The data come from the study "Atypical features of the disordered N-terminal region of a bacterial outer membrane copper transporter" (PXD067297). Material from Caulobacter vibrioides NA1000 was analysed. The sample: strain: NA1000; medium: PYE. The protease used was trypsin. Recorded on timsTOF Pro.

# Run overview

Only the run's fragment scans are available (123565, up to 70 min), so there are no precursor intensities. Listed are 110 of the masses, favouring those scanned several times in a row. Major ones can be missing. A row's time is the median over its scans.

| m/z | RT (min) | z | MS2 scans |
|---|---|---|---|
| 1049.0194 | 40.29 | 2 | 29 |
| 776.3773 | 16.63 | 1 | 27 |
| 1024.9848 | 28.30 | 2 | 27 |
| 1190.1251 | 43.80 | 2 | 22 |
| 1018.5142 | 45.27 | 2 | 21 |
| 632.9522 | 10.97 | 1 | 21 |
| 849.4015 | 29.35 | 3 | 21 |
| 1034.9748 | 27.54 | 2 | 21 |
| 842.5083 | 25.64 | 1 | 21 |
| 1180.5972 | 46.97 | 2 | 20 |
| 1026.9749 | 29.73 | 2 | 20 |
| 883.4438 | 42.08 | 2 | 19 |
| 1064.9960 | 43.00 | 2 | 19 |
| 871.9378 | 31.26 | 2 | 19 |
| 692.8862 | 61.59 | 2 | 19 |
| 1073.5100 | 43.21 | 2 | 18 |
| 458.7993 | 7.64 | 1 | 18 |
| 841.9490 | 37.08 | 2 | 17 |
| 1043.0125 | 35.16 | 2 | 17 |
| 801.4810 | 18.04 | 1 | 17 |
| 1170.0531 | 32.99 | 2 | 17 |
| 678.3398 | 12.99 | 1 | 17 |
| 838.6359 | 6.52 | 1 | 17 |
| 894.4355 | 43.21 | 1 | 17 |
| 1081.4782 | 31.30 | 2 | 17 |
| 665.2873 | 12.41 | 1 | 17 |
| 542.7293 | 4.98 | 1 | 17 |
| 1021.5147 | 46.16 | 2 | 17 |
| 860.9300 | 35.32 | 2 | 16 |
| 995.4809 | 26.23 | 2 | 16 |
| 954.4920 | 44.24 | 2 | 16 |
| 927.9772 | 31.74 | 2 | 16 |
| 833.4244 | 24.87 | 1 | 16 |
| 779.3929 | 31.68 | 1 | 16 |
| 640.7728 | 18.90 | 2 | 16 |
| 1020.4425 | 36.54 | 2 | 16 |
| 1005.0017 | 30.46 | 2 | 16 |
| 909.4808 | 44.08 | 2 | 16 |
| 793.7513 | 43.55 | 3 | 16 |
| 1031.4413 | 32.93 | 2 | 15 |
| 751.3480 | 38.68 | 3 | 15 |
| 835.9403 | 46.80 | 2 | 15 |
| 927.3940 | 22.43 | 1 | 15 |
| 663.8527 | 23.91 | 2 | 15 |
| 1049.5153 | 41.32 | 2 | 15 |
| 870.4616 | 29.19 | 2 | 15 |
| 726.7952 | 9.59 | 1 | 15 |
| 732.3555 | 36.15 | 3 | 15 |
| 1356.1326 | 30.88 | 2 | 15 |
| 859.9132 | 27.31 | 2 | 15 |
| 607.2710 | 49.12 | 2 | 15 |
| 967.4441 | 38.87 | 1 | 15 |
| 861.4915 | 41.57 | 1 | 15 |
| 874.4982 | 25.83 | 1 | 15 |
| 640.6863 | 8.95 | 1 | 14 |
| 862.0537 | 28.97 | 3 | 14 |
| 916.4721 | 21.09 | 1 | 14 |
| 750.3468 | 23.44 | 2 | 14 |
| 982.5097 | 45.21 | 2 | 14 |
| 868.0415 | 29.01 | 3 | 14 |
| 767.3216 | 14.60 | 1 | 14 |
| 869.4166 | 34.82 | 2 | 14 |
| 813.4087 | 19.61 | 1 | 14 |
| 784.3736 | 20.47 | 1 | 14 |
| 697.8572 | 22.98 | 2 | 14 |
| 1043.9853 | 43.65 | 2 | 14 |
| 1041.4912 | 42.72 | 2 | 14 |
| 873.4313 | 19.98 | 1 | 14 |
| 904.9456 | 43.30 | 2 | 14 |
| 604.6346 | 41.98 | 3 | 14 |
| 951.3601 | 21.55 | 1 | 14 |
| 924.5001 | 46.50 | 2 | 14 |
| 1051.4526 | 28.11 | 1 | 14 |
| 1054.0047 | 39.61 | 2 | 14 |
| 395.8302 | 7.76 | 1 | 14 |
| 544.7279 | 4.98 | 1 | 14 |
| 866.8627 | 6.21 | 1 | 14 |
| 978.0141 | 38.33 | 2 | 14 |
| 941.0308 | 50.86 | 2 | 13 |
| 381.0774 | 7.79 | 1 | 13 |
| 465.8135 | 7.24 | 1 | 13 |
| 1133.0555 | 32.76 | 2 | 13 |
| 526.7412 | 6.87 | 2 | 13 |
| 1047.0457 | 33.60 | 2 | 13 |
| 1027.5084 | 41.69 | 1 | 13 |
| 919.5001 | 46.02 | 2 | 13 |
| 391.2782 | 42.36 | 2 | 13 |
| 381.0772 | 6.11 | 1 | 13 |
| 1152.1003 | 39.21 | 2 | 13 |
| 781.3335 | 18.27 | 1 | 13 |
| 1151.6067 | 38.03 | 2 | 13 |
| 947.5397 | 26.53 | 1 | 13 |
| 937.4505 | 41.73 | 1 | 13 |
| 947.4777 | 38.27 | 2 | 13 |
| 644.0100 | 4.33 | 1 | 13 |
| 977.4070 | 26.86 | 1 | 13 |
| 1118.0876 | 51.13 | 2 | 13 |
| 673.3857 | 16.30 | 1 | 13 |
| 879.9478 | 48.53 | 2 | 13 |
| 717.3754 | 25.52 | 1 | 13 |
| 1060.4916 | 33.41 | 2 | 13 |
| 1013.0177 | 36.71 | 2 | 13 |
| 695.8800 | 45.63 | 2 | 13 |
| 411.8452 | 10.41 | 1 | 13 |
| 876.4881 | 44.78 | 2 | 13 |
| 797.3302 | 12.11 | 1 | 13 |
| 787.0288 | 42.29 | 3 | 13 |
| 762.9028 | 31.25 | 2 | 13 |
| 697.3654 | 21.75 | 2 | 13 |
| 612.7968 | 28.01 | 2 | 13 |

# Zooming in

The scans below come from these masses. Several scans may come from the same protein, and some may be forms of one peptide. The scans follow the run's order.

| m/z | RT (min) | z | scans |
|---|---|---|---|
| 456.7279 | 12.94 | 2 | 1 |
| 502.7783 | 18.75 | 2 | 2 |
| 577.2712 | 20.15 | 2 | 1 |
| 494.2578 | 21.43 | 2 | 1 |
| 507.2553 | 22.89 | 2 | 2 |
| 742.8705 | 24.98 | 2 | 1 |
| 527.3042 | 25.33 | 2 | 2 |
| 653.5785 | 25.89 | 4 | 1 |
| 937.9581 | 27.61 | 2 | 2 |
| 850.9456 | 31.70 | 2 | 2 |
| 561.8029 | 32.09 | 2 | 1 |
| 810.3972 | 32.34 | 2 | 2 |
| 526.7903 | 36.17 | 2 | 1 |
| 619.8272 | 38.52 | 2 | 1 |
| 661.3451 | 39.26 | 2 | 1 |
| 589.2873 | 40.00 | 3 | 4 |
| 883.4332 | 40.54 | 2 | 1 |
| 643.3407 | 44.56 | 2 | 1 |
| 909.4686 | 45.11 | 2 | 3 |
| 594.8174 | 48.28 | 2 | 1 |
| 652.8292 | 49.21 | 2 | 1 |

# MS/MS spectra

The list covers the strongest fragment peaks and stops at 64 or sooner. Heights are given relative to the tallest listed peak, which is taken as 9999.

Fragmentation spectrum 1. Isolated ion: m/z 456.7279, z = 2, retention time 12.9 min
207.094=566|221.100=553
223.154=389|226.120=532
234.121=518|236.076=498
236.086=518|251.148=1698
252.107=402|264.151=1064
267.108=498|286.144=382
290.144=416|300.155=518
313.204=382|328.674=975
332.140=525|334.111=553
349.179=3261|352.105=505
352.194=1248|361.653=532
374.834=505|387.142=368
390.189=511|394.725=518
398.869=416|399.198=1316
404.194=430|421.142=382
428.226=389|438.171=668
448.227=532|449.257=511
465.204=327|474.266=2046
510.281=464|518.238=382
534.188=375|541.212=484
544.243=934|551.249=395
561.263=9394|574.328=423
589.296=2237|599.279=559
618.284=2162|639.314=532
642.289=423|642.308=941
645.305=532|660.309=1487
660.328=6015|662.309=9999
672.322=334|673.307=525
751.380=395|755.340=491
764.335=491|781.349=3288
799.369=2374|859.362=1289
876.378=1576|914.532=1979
Best hit: IHTPDSSR
How sure: secure, 98%
From: Putative phosphoribosylaminoimidazole-succinocarboxamide synthase 2 (purC2, Q9A3G2)
Interpreted peaks:
- 662.309: y6
- 561.263: y5
- 781.349: y7-18
- 349.179: y3
- 799.369: y7
- 251.148: b2
- 352.194: b3
- 544.243: y5-17
- 449.257: b4
- 223.154: a2

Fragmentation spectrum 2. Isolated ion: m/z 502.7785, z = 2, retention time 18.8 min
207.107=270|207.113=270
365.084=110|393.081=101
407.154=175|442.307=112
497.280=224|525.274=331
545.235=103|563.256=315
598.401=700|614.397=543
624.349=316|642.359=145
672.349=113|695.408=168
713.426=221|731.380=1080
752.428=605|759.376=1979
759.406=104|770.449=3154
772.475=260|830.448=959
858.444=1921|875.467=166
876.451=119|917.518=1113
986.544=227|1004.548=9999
Best hit: SFGDRPVVK
How sure: secure, 99%
From: Lipopolysaccharide export system ATP-binding protein LptB (CCNA_03714, A0A0H3CCX7)
Interpreted peaks:
- 1004.548: prec
- 770.449: y7
- 759.376: b7
- 858.444: b8
- 917.518: y8
- 731.380: a7
- 830.448: a8
- 598.401: y5
- 563.256: b5
- 207.113: a2
- 713.426: y6
- 407.154: b4

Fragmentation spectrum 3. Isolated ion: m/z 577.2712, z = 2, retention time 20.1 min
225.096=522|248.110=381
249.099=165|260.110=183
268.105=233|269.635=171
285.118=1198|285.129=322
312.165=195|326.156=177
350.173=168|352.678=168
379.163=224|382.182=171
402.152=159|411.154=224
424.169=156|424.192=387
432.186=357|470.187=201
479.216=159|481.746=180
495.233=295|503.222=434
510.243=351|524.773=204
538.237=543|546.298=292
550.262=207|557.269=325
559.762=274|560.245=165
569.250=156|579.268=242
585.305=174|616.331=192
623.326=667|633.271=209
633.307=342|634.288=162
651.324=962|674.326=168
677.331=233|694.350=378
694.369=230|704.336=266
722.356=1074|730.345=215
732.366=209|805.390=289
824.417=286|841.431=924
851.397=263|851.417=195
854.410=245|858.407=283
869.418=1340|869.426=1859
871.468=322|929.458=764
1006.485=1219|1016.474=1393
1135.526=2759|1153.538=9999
Best hit: HSAQNIAFHE
How sure: secure, 99%
From: Homoserine O-acetyltransferase (metXA, B8GZZ0)
Interpreted peaks:
- 1153.538: prec
- 869.426: b8
- 1016.474: y9
- 1006.485: b9
- 285.118: y2
- 722.356: b7
- 651.324: b6
- 841.431: a8
- 929.458: y8
- 623.326: a6
- 538.237: b5
- 225.096: b2
- 503.222: y4
- 424.192: b4
- 432.186: y3
- 510.243: a5
- 633.307: b6-18
- 495.233: b9-17^2
- 858.407: y7
- 704.336: b7-18
- 730.345: y6
- 851.417: b8-18
- 352.678: b7-18^2
- 634.288: b6-17

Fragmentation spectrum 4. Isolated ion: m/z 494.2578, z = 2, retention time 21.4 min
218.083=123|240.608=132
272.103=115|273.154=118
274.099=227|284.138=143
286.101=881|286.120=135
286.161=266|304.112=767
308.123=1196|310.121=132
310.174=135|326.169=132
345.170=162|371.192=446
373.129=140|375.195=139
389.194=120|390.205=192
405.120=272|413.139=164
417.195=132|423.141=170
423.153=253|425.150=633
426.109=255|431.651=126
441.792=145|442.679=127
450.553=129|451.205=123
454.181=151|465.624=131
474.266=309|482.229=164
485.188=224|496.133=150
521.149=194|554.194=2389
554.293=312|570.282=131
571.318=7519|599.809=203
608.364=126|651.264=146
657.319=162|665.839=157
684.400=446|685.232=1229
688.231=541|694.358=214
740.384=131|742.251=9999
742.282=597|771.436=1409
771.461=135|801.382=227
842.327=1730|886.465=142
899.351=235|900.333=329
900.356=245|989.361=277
Best hit: TDSIPVEAR
How sure: secure, 99%
From: Pirin-like protein CC_0481 (CC_0481, P58112)
Interpreted peaks:
- 571.318: y5
- 771.436: y7
- 286.101: b3-18
- 304.112: b3
- 684.400: y6
- 554.293: y5-17
- 474.266: y4
- 286.161: y5^2
- 886.465: y8
- 375.195: y3
- 326.169: int PVE
- 417.195: b4

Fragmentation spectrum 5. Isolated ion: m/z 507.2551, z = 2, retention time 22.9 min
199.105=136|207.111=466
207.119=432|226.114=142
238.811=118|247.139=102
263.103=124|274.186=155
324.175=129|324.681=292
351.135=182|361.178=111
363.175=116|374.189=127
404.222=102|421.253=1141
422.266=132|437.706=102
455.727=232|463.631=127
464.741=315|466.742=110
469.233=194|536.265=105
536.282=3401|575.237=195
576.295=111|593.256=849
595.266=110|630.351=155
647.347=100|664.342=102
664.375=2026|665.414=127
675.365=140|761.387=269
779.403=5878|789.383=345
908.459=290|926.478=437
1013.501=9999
Best hit: SFDKDFVR
How sure: secure, 99%
From: Putative phosphoribosylaminoimidazole-succinocarboxamide synthase 2 (purC2, Q9A3G2)
Interpreted peaks:
- 1013.501: prec
- 779.403: y6
- 536.282: y4
- 664.375: y5
- 421.253: y3
- 593.256: b5
- 207.111: a2
- 926.478: y7
- 908.459: y7-18
- 761.387: y6-18
- 274.186: y2
- 324.175: y5-17^2
- 263.103: int FD
- 647.347: y5-17

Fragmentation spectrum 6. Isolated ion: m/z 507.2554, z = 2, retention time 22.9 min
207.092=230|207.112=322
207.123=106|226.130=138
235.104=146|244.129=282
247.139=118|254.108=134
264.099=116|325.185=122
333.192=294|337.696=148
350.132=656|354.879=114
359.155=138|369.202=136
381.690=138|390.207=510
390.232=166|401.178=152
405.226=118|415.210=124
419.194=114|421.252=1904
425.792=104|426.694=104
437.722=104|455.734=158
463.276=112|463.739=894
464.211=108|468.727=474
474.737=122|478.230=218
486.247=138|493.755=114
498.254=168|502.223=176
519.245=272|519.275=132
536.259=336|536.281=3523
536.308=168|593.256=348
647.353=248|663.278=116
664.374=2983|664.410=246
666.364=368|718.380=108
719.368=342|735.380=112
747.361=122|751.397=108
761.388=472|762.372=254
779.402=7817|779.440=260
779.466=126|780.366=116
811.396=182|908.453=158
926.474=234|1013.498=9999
Same precursor as scan 5 and at about the same time. The peaks in common include that scan's b5, y3, y4, y5, y6 and y7.
Best hit: SFDKDFVR
How sure: secure, 99%
From: Putative phosphoribosylaminoimidazole-succinocarboxamide synthase 2 (purC2, Q9A3G2)
Interpreted peaks:
- 1013.498: prec
- 779.402: y6
- 536.281: y4
- 664.374: y5
- 421.252: y3
- 463.739: y7^2
- 350.132: b3
- 390.207: y6^2
- 761.388: y6-18
- 593.256: b5
- 207.112: a2
- 244.129: int DK
- 762.372: y6-17
- 647.353: y5-17
- 926.474: y7
- 478.230: b4
- 498.254: prec-18^2
- 908.453: y7-18
- 235.104: b2
- 359.155: int DKD
- 381.690: y6-17^2

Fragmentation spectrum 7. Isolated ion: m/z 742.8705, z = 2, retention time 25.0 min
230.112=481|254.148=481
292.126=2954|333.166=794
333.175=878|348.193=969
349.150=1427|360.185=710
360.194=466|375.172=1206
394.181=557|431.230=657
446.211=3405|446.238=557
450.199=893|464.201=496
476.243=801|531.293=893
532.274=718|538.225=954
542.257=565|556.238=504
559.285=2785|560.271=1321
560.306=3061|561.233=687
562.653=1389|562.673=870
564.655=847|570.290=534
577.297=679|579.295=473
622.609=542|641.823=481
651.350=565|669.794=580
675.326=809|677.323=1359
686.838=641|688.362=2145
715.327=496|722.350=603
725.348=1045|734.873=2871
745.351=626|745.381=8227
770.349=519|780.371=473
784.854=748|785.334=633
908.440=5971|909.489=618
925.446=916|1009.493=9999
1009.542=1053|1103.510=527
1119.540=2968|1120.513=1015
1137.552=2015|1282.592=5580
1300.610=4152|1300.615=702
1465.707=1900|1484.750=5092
Best hit: IAYQTYGQLNADK
How sure: secure, 99%
From: Homoserine O-acetyltransferase (metXA, B8GZZ0)
Interpreted peaks:
- 1009.493: y9
- 745.381: y7
- 908.440: y8
- 1282.592: y11-18
- 446.211: y8-17^2
- 560.306: y5
- 1119.540: y10-18
- 559.285: b5-18
- 688.362: y6
- 1137.552: y10
- 349.150: int YGQ
- 677.323: y12-18^2
- 560.271: b5-17
- 1120.513: y10-17
- 348.193: b3
- 925.446: b8
- 450.199: int QTYG
- 333.175: y3
- 476.243: b4
- 1300.615: y11
- 577.297: b5
- 722.350: b6-18
- 556.238: int YQTY
- 230.112: int QT

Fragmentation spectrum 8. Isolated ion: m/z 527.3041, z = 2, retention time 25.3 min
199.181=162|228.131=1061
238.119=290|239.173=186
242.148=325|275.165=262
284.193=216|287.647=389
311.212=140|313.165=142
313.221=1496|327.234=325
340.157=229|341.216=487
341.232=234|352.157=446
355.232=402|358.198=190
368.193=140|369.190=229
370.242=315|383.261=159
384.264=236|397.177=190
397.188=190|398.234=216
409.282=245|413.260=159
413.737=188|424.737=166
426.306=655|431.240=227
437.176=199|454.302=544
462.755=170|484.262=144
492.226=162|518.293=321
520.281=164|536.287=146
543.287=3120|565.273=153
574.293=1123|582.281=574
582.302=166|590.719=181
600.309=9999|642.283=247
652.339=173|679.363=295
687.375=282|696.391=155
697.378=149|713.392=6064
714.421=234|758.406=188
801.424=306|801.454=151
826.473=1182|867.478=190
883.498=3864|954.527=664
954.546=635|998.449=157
Best hit: VAGLLGPNGAGK
How sure: secure, 99%
From: Lipopolysaccharide export system ATP-binding protein LptB (CCNA_03714, A0A0H3CCX7)
Interpreted peaks:
- 600.309: y7
- 713.392: y8
- 883.498: y10
- 543.287: y6
- 313.221: a4
- 826.473: y9
- 228.131: b3
- 426.306: a5
- 954.546: y11
- 454.302: b5
- 341.216: b4
- 355.232: int AGLL
- 242.148: int AGL
- 518.293: prec-18^2
- 413.737: y9^2

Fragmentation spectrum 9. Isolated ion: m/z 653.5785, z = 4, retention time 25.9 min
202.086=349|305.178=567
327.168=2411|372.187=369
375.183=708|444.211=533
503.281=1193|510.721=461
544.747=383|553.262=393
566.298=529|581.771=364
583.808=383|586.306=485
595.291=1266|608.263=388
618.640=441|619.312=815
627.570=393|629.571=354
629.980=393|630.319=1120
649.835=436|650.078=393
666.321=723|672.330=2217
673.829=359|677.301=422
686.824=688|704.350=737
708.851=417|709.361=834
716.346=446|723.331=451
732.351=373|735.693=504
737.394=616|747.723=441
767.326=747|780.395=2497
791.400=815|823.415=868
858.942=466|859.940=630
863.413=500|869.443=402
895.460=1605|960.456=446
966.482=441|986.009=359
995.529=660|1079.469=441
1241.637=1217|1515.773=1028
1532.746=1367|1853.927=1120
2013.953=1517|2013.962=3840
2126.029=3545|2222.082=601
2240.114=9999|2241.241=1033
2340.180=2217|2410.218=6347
Best hit: SNAVLIC[+57.0215]HALTGDQHVASPHPTTGK
How sure: secure, 99%
From: Homoserine O-acetyltransferase (metXA, B8GZZ0)
Interpreted peaks:
- 2240.114: y21
- 2410.218: y23
- 780.395: y22^3
- 895.460: b8
- 2013.953: y19
- 1532.746: y15
- 1241.637: y12-18
- 503.281: y5
- 630.319: y12^2
- 1853.927: y18
- 823.415: y16^2
- 619.312: b12^2
- 737.394: y7
- 2222.082: y21-18
- 305.178: y3
- 566.298: y11^2
- 858.942: b16^2
- 716.346: y14^2
- 618.640: y18^3
- 966.482: b9
- 732.351: b14-17^2
- 372.187: b4
- 202.086: b2

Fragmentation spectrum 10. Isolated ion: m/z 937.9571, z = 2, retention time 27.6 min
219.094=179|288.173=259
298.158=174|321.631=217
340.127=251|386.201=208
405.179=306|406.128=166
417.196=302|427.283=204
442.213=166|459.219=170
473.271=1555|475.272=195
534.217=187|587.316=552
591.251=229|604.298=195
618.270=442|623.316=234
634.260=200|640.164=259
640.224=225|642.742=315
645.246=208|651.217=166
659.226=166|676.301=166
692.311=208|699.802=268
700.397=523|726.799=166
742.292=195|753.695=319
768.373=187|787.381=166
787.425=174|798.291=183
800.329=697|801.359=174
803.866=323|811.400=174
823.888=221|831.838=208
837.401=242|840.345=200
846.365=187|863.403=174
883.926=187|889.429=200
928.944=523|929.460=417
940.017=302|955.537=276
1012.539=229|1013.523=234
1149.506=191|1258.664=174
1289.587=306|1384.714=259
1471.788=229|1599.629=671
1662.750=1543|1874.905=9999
Best hit: VIGGC[+57.0215]MGSTGPASINPATGK
How sure: probable, 90%
From: Homoserine O-acetyltransferase (metXA, B8GZZ0)
Interpreted peaks:
- 1874.905: prec
- 473.271: y5
- 1662.750: y18
- 587.316: y6
- 700.397: y7
- 928.944: prec-18^2
- 618.270: b6
- 1012.539: y11
- 386.201: int ASIN
- 787.425: y8

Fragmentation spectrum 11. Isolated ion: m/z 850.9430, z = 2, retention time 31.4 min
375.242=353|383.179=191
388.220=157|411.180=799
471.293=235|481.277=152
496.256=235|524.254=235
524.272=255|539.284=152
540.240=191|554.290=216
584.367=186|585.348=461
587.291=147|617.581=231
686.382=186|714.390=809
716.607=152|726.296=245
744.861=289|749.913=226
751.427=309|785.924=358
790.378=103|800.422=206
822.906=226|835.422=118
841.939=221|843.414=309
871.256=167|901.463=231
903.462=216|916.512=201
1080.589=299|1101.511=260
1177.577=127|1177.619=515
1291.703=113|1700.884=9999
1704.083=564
Best hit: MAAHITYLSEPALQR
How sure: probable, 90%
From: Homoserine O-acetyltransferase (metXA, B8GZZ0)
Interpreted peaks:
- 1700.884: prec
- 714.390: y12^2
- 411.180: b4
- 1177.619: y10
- 524.272: b5
- 901.463: b8
- 749.913: y13^2
- 841.939: prec-18^2
- 800.422: y7

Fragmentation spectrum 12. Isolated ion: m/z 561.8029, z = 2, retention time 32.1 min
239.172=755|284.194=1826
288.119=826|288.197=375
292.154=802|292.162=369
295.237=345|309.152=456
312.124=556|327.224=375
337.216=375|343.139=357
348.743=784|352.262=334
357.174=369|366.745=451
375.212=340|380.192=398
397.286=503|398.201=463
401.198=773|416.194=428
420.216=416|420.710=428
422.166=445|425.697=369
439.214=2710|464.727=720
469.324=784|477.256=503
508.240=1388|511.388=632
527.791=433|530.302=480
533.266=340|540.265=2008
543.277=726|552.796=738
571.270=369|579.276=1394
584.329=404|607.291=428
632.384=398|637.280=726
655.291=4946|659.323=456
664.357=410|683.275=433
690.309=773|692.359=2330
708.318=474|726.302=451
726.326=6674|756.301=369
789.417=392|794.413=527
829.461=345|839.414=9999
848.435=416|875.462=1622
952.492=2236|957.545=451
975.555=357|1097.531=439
Best hit: GLILADTKYE
How sure: secure, 99%
From: Putative phosphoribosylaminoimidazole-succinocarboxamide synthase 2 (purC2, Q9A3G2)
Interpreted peaks:
- 839.414: y7
- 726.326: y6
- 655.291: y5
- 439.214: y3
- 952.492: y8
- 540.265: y4
- 284.194: b3
- 508.240: int DTKY
- 288.119: int ADT
- 552.796: prec-18^2
- 637.280: y5-18
- 397.286: b4
- 708.318: y6-18
- 957.545: b9-18
- 420.216: y7^2
- 292.162: int KY
- 975.555: b9

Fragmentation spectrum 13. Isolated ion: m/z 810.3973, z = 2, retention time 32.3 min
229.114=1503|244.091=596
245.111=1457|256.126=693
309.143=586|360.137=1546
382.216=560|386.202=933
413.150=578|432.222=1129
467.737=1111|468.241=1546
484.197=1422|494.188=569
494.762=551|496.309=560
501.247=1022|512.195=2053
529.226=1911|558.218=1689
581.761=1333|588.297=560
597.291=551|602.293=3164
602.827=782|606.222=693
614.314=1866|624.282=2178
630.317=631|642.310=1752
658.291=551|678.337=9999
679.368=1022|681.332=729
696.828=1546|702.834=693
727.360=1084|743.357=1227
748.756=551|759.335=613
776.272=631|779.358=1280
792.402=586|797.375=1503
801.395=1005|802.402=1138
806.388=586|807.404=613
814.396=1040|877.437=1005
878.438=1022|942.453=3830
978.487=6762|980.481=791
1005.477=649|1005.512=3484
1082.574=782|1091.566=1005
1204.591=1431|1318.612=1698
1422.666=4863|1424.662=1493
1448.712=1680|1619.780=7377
Best hit: LDGENITAQPMFQR
How sure: probable, 90%
From: Lipopolysaccharide export system ATP-binding protein LptB (CCNA_03714, A0A0H3CCX7)
Interpreted peaks:
- 678.337: y5
- 1619.780: prec
- 978.487: y8
- 942.453: b9
- 512.195: b5-17
- 529.226: b5
- 614.314: a6
- 642.310: b6
- 797.375: b8-17
- 743.357: b7
- 814.396: b8
- 878.438: y7 13C
- 801.395: prec-18^2
- 877.437: y7
- 1091.566: y9

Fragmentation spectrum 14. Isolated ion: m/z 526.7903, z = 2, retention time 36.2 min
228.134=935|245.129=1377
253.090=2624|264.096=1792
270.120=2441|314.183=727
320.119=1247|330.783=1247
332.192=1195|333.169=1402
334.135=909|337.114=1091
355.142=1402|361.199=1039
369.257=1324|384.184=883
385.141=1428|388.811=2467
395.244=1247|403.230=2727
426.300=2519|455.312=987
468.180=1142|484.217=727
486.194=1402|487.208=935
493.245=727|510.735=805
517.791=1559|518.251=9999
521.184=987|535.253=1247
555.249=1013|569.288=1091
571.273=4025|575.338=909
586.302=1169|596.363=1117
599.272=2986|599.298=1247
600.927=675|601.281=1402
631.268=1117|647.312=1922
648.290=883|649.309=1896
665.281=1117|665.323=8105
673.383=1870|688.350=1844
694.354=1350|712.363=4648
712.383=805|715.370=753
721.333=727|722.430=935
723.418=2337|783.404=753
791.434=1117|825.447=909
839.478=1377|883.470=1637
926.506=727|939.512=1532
Best hit: GIGILITDHN
How sure: secure, 99%
From: Lipopolysaccharide export system ATP-binding protein LptB (CCNA_03714, A0A0H3CCX7)
Interpreted peaks:
- 712.363: y6
- 253.090: y2-17
- 270.120: y2
- 486.194: y4
- 694.354: y6-18
- 468.180: y4-18
- 228.134: b3
- 825.447: y7

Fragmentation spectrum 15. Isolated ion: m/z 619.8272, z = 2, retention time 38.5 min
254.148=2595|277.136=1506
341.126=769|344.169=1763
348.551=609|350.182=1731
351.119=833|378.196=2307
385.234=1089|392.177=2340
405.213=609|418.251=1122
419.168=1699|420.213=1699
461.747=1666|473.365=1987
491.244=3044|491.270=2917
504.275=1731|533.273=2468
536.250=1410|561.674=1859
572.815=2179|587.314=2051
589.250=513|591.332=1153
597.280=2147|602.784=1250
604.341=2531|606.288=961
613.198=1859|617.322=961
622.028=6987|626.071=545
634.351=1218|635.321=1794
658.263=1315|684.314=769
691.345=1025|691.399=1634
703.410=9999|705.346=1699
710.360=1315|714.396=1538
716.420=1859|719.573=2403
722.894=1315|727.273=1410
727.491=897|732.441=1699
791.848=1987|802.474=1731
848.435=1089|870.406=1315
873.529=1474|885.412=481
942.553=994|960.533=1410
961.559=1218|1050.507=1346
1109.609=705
Best hit: MFSAVVLASASR
How sure: secure, 99%
From: Homoserine O-acetyltransferase (metXA, B8GZZ0)
Interpreted peaks:
- 703.410: y7
- 604.341: y6
- 587.314: y6-17
- 635.321: b6
- 802.474: y8
- 419.168: b4-18
- 420.213: y4
- 873.529: y9
- 536.250: b5
- 960.533: y10
- 942.553: y10-18
- 617.322: b6-18
- 405.213: int FSAV

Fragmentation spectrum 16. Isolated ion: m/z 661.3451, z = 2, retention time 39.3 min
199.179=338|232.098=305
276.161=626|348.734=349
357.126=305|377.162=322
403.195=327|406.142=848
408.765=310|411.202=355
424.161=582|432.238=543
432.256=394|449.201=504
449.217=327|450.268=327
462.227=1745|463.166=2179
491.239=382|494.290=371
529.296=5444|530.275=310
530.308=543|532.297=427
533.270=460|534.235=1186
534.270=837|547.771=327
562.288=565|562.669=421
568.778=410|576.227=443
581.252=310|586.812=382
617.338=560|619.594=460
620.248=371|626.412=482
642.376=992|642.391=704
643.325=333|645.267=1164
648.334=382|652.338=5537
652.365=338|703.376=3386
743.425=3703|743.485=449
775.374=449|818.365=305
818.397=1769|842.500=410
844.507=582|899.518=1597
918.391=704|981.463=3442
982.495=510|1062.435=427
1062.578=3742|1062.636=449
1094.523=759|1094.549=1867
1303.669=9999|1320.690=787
Best hit: QMYGVTLPDGLK
How sure: secure, 99%
From: Putative phosphoribosylaminoimidazole-succinocarboxamide synthase 2 (purC2, Q9A3G2)
Interpreted peaks:
- 652.338: prec-18^2
- 529.296: y5
- 1062.578: y10
- 743.425: y7
- 463.166: b4-17
- 899.518: y9
- 642.376: y6
- 406.142: b3-17
- 432.238: y4
- 775.374: b7-18
- 842.500: y8
- 450.268: y9^2

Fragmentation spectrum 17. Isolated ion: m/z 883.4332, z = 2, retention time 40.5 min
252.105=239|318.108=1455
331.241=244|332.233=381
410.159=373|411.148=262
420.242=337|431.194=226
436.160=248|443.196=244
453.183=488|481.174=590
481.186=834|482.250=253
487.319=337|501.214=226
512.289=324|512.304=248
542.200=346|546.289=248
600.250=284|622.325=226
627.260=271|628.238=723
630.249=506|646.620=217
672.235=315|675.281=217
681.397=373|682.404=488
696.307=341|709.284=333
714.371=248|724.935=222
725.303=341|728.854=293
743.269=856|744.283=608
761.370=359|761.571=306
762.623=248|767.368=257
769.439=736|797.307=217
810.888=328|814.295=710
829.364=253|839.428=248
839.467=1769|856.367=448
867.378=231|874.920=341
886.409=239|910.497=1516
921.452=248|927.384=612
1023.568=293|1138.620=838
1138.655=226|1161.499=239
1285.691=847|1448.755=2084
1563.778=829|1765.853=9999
Best hit: AMDYFDIAASHGGVLAK
How sure: secure, 99%
From: Homoserine O-acetyltransferase (metXA, B8GZZ0)
Interpreted peaks:
- 1765.853: prec
- 1448.755: y14
- 839.467: y9
- 910.497: y10
- 318.108: b3
- 743.269: b6
- 1285.691: y13
- 1138.620: y12
- 1563.778: y15
- 628.238: b5
- 927.384: b8
- 481.174: b4
- 856.367: b7
- 681.397: y7
- 874.920: prec-17^2
- 420.242: y9^2
- 487.319: y5
- 600.250: a5
- 512.304: y11^2
- 331.241: y3

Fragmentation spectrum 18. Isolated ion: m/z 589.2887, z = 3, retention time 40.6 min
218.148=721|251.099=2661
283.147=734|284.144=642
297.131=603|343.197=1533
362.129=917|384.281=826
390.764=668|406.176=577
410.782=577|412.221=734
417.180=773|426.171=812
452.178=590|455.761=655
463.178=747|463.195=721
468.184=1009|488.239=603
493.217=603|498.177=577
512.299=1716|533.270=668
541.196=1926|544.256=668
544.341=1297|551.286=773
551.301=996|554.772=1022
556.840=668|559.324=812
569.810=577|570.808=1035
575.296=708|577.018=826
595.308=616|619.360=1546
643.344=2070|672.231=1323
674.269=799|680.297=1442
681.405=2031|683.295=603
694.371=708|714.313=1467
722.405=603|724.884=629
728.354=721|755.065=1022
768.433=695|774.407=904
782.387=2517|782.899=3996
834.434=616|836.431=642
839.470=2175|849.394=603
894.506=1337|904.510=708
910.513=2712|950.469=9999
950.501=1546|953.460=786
Same neutral mass as scan 17, in a different charge state and at about the same time. Recurring here: scan 17's y7, y9, y10 and y11^2.
Best hit: AMDYFDIAASHGGVLAK
How sure: secure, 99%
From: Homoserine O-acetyltransferase (metXA, B8GZZ0)
Interpreted peaks:
- 910.513: y10
- 782.387: y15^2
- 839.470: y9
- 643.344: y13^2
- 681.405: y7
- 512.299: y11^2
- 343.197: int IAAS
- 544.341: y6
- 218.148: y2
- 768.433: y8
- 455.761: y10^2
- 724.884: y14^2
- 569.810: y12^2

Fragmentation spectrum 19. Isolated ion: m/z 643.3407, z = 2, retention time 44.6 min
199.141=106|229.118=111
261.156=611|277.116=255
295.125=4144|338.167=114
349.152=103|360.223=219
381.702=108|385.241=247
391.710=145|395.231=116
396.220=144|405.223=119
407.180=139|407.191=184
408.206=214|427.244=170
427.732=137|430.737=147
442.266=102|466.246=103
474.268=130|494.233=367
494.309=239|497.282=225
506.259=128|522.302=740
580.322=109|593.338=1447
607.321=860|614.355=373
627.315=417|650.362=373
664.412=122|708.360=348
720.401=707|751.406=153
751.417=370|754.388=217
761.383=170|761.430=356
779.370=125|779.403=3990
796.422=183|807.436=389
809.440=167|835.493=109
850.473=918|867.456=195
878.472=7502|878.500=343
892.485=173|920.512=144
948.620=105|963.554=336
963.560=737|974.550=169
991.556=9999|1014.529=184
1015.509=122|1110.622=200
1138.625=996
Best hit: ASIIHAGEVLFE
How sure: secure, 99%
From: Lipopolysaccharide export system ATP-binding protein LptB (CCNA_03714, A0A0H3CCX7)
Interpreted peaks:
- 991.556: b10
- 878.472: b9
- 295.125: y2
- 779.403: b8
- 593.338: b6
- 1138.625: b11
- 850.473: a9
- 522.302: b5
- 963.560: a10
- 650.362: b7
- 277.116: y2-18
- 385.241: b4
- 494.309: a5
- 408.206: y3
- 1110.622: a11
- 1014.529: y9
- 761.383: b8-18
- 751.406: a8
- 430.737: b9-18^2
- 229.118: int EV

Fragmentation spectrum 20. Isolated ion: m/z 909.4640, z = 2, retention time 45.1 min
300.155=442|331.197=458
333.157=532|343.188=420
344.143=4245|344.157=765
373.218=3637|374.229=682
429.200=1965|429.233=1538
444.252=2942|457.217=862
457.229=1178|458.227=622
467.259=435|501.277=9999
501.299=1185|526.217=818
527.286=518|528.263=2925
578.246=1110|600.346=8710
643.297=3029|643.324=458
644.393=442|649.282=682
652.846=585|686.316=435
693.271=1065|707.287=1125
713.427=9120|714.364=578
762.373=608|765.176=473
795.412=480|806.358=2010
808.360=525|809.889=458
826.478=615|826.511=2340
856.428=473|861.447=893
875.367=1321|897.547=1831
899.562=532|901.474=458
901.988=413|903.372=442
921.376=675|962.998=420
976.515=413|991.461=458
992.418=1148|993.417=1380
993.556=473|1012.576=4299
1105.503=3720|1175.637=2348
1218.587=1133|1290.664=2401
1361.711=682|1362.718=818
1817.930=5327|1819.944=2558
Best hit: VEDLADYDAIIVGAPTR
How sure: secure, 99%
From: NAD(P)H dehydrogenase (quinone) (CCNA_00833, B8H1H5)
Interpreted peaks:
- 501.277: y5
- 713.427: y7
- 600.346: y6
- 1817.930: prec
- 1012.576: y10
- 344.143: b3
- 1105.503: b10
- 373.218: y3
- 643.297: b6
- 444.252: y4
- 528.263: b5
- 1290.664: y12
- 1175.637: y11
- 826.511: y8
- 806.358: b7
- 429.200: int EDLA
- 897.547: y9
- 429.233: a4
- 993.417: b9 13C
- 457.229: b4
- 992.418: b9
- 1218.587: b11
- 1362.718: y13 13C
- 1361.711: y13
- 921.376: b8
- 795.412: y15^2
- 300.155: int DLA
- 903.372: b8-18

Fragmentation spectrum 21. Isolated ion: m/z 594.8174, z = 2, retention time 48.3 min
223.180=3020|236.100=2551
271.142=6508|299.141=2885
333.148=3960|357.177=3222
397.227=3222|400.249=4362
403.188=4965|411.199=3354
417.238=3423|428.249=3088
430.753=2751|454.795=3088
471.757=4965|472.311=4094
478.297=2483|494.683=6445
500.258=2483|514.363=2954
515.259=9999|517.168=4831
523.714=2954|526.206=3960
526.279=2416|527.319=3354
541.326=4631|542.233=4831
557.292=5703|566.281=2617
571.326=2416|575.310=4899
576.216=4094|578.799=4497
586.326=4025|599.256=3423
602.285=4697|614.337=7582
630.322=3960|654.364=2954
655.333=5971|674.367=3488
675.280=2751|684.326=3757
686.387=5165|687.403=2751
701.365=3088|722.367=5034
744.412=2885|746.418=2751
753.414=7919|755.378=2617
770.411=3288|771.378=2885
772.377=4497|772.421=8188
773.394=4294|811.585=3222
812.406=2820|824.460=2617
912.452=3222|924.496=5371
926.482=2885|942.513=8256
Best hit: AQAMLVSALGVE
How sure: secure, 99%
From: Homoserine O-acetyltransferase (metXA, B8GZZ0)
Interpreted peaks:
- 515.259: b5
- 942.513: b10
- 772.421: b8
- 614.337: b6
- 271.142: b3
- 557.292: y6-18
- 924.496: b10-18
- 575.310: y6
- 674.367: y7
- 417.238: y4
- 701.365: b7
- 744.412: a8
- 755.378: b8-17

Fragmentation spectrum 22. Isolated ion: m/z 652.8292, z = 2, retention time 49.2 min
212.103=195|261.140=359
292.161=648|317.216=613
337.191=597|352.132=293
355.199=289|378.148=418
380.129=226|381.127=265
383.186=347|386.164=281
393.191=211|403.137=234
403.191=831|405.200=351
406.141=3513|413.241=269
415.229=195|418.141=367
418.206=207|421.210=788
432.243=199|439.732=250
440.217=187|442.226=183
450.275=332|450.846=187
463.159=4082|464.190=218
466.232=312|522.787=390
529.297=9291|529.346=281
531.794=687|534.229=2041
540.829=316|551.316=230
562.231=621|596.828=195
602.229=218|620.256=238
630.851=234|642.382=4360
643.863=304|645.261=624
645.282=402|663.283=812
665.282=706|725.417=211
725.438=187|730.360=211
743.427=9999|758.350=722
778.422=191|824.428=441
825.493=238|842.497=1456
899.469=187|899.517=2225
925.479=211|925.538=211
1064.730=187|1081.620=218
Compared with scan 16, the neutral mass is about 17.03 Da lighter. Shared peaks include scan 16's y4, y5, y6, y7, y8 and y9.
Best hit: [-17.0265]-QMYGVTLPDGLK
How sure: secure, 99%
From: Putative phosphoribosylaminoimidazole-succinocarboxamide synthase 2 (purC2, Q9A3G2)
Interpreted peaks:
- 743.427: y7
- 529.297: y5
- 642.382: y6
- 463.159: b4
- 406.141: b3
- 899.517: y9
- 842.497: y8
- 663.283: b6
- 421.210: int YGVT
- 758.350: b7-18
- 531.794: y10^2
- 645.261: b6-18
- 562.231: b5
- 317.216: y3
- 378.148: a3
- 522.787: y10-18^2
- 352.132: int MYG
- 413.241: y8-17^2
- 725.417: y7-18
- 432.243: y4

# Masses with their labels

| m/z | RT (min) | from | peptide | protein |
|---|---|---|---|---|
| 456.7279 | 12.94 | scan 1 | IHTPDSSR | purC2 |
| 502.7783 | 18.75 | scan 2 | SFGDRPVVK | Lipopolysaccharide export system ATP-binding protein LptB (A0A0H3CCX7) |
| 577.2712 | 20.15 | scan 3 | HSAQNIAFHE | metXA |
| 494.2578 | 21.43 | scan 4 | TDSIPVEAR | CC_0481 |
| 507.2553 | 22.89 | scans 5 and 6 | SFDKDFVR | purC2 |
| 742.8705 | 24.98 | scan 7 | IAYQTYGQLNADK | metXA |
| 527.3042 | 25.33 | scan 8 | VAGLLGPNGAGK | Lipopolysaccharide export system ATP-binding protein LptB (A0A0H3CCX7) |
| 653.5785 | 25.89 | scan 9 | SNAVLIC[+57.0215]HALTGDQHVASPHPTTGK | metXA |
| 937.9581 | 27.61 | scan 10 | VIGGC[+57.0215]MGSTGPASINPATGK | metXA |
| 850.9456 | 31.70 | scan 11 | MAAHITYLSEPALQR | metXA |
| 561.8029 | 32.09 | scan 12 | GLILADTKYE | purC2 |
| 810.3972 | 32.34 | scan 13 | LDGENITAQPMFQR | Lipopolysaccharide export system ATP-binding protein LptB (A0A0H3CCX7) |
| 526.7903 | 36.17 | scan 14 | GIGILITDHN | Lipopolysaccharide export system ATP-binding protein LptB (A0A0H3CCX7) |
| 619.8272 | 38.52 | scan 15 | MFSAVVLASASR | metXA |
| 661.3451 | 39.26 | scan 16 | QMYGVTLPDGLK | purC2 |
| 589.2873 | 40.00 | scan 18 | AMDYFDIAASHGGVLAK | metXA |
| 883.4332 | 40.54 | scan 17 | AMDYFDIAASHGGVLAK | metXA |
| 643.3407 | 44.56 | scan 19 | ASIIHAGEVLFE | Lipopolysaccharide export system ATP-binding protein LptB (A0A0H3CCX7) |
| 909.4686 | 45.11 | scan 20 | VEDLADYDAIIVGAPTR | CCNA_00833 |
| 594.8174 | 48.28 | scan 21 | AQAMLVSALGVE | metXA |
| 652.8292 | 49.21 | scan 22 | [-17.0265]-QMYGVTLPDGLK | purC2 |

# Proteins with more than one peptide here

- Scans 1, 5, 6, 12, 16 and 22: 4 peptides of Putative phosphoribosylaminoimidazole-succinocarboxamide synthase 2 (purC2, Q9A3G2). These scans cover residues 125-136, 199-208, 223-230 and 249-256 of its 320 residues.
- Scans 2, 8, 13, 14 and 19: 5 peptides of Lipopolysaccharide export system ATP-binding protein LptB (CCNA_03714, A0A0H3CCX7). These scans cover residues 19-27, 38-49, 69-82, 193-202 and 213-224 of its 252 residues.
- Scans 3, 7, 9, 10, 11, 15, 17, 18 and 21: 8 peptides of Homoserine O-acetyltransferase (metXA, B8GZZ0). These scans cover residues 36-73, 99-118, 135-146, 172-193, 226-240 and 287-303 of its 382 residues.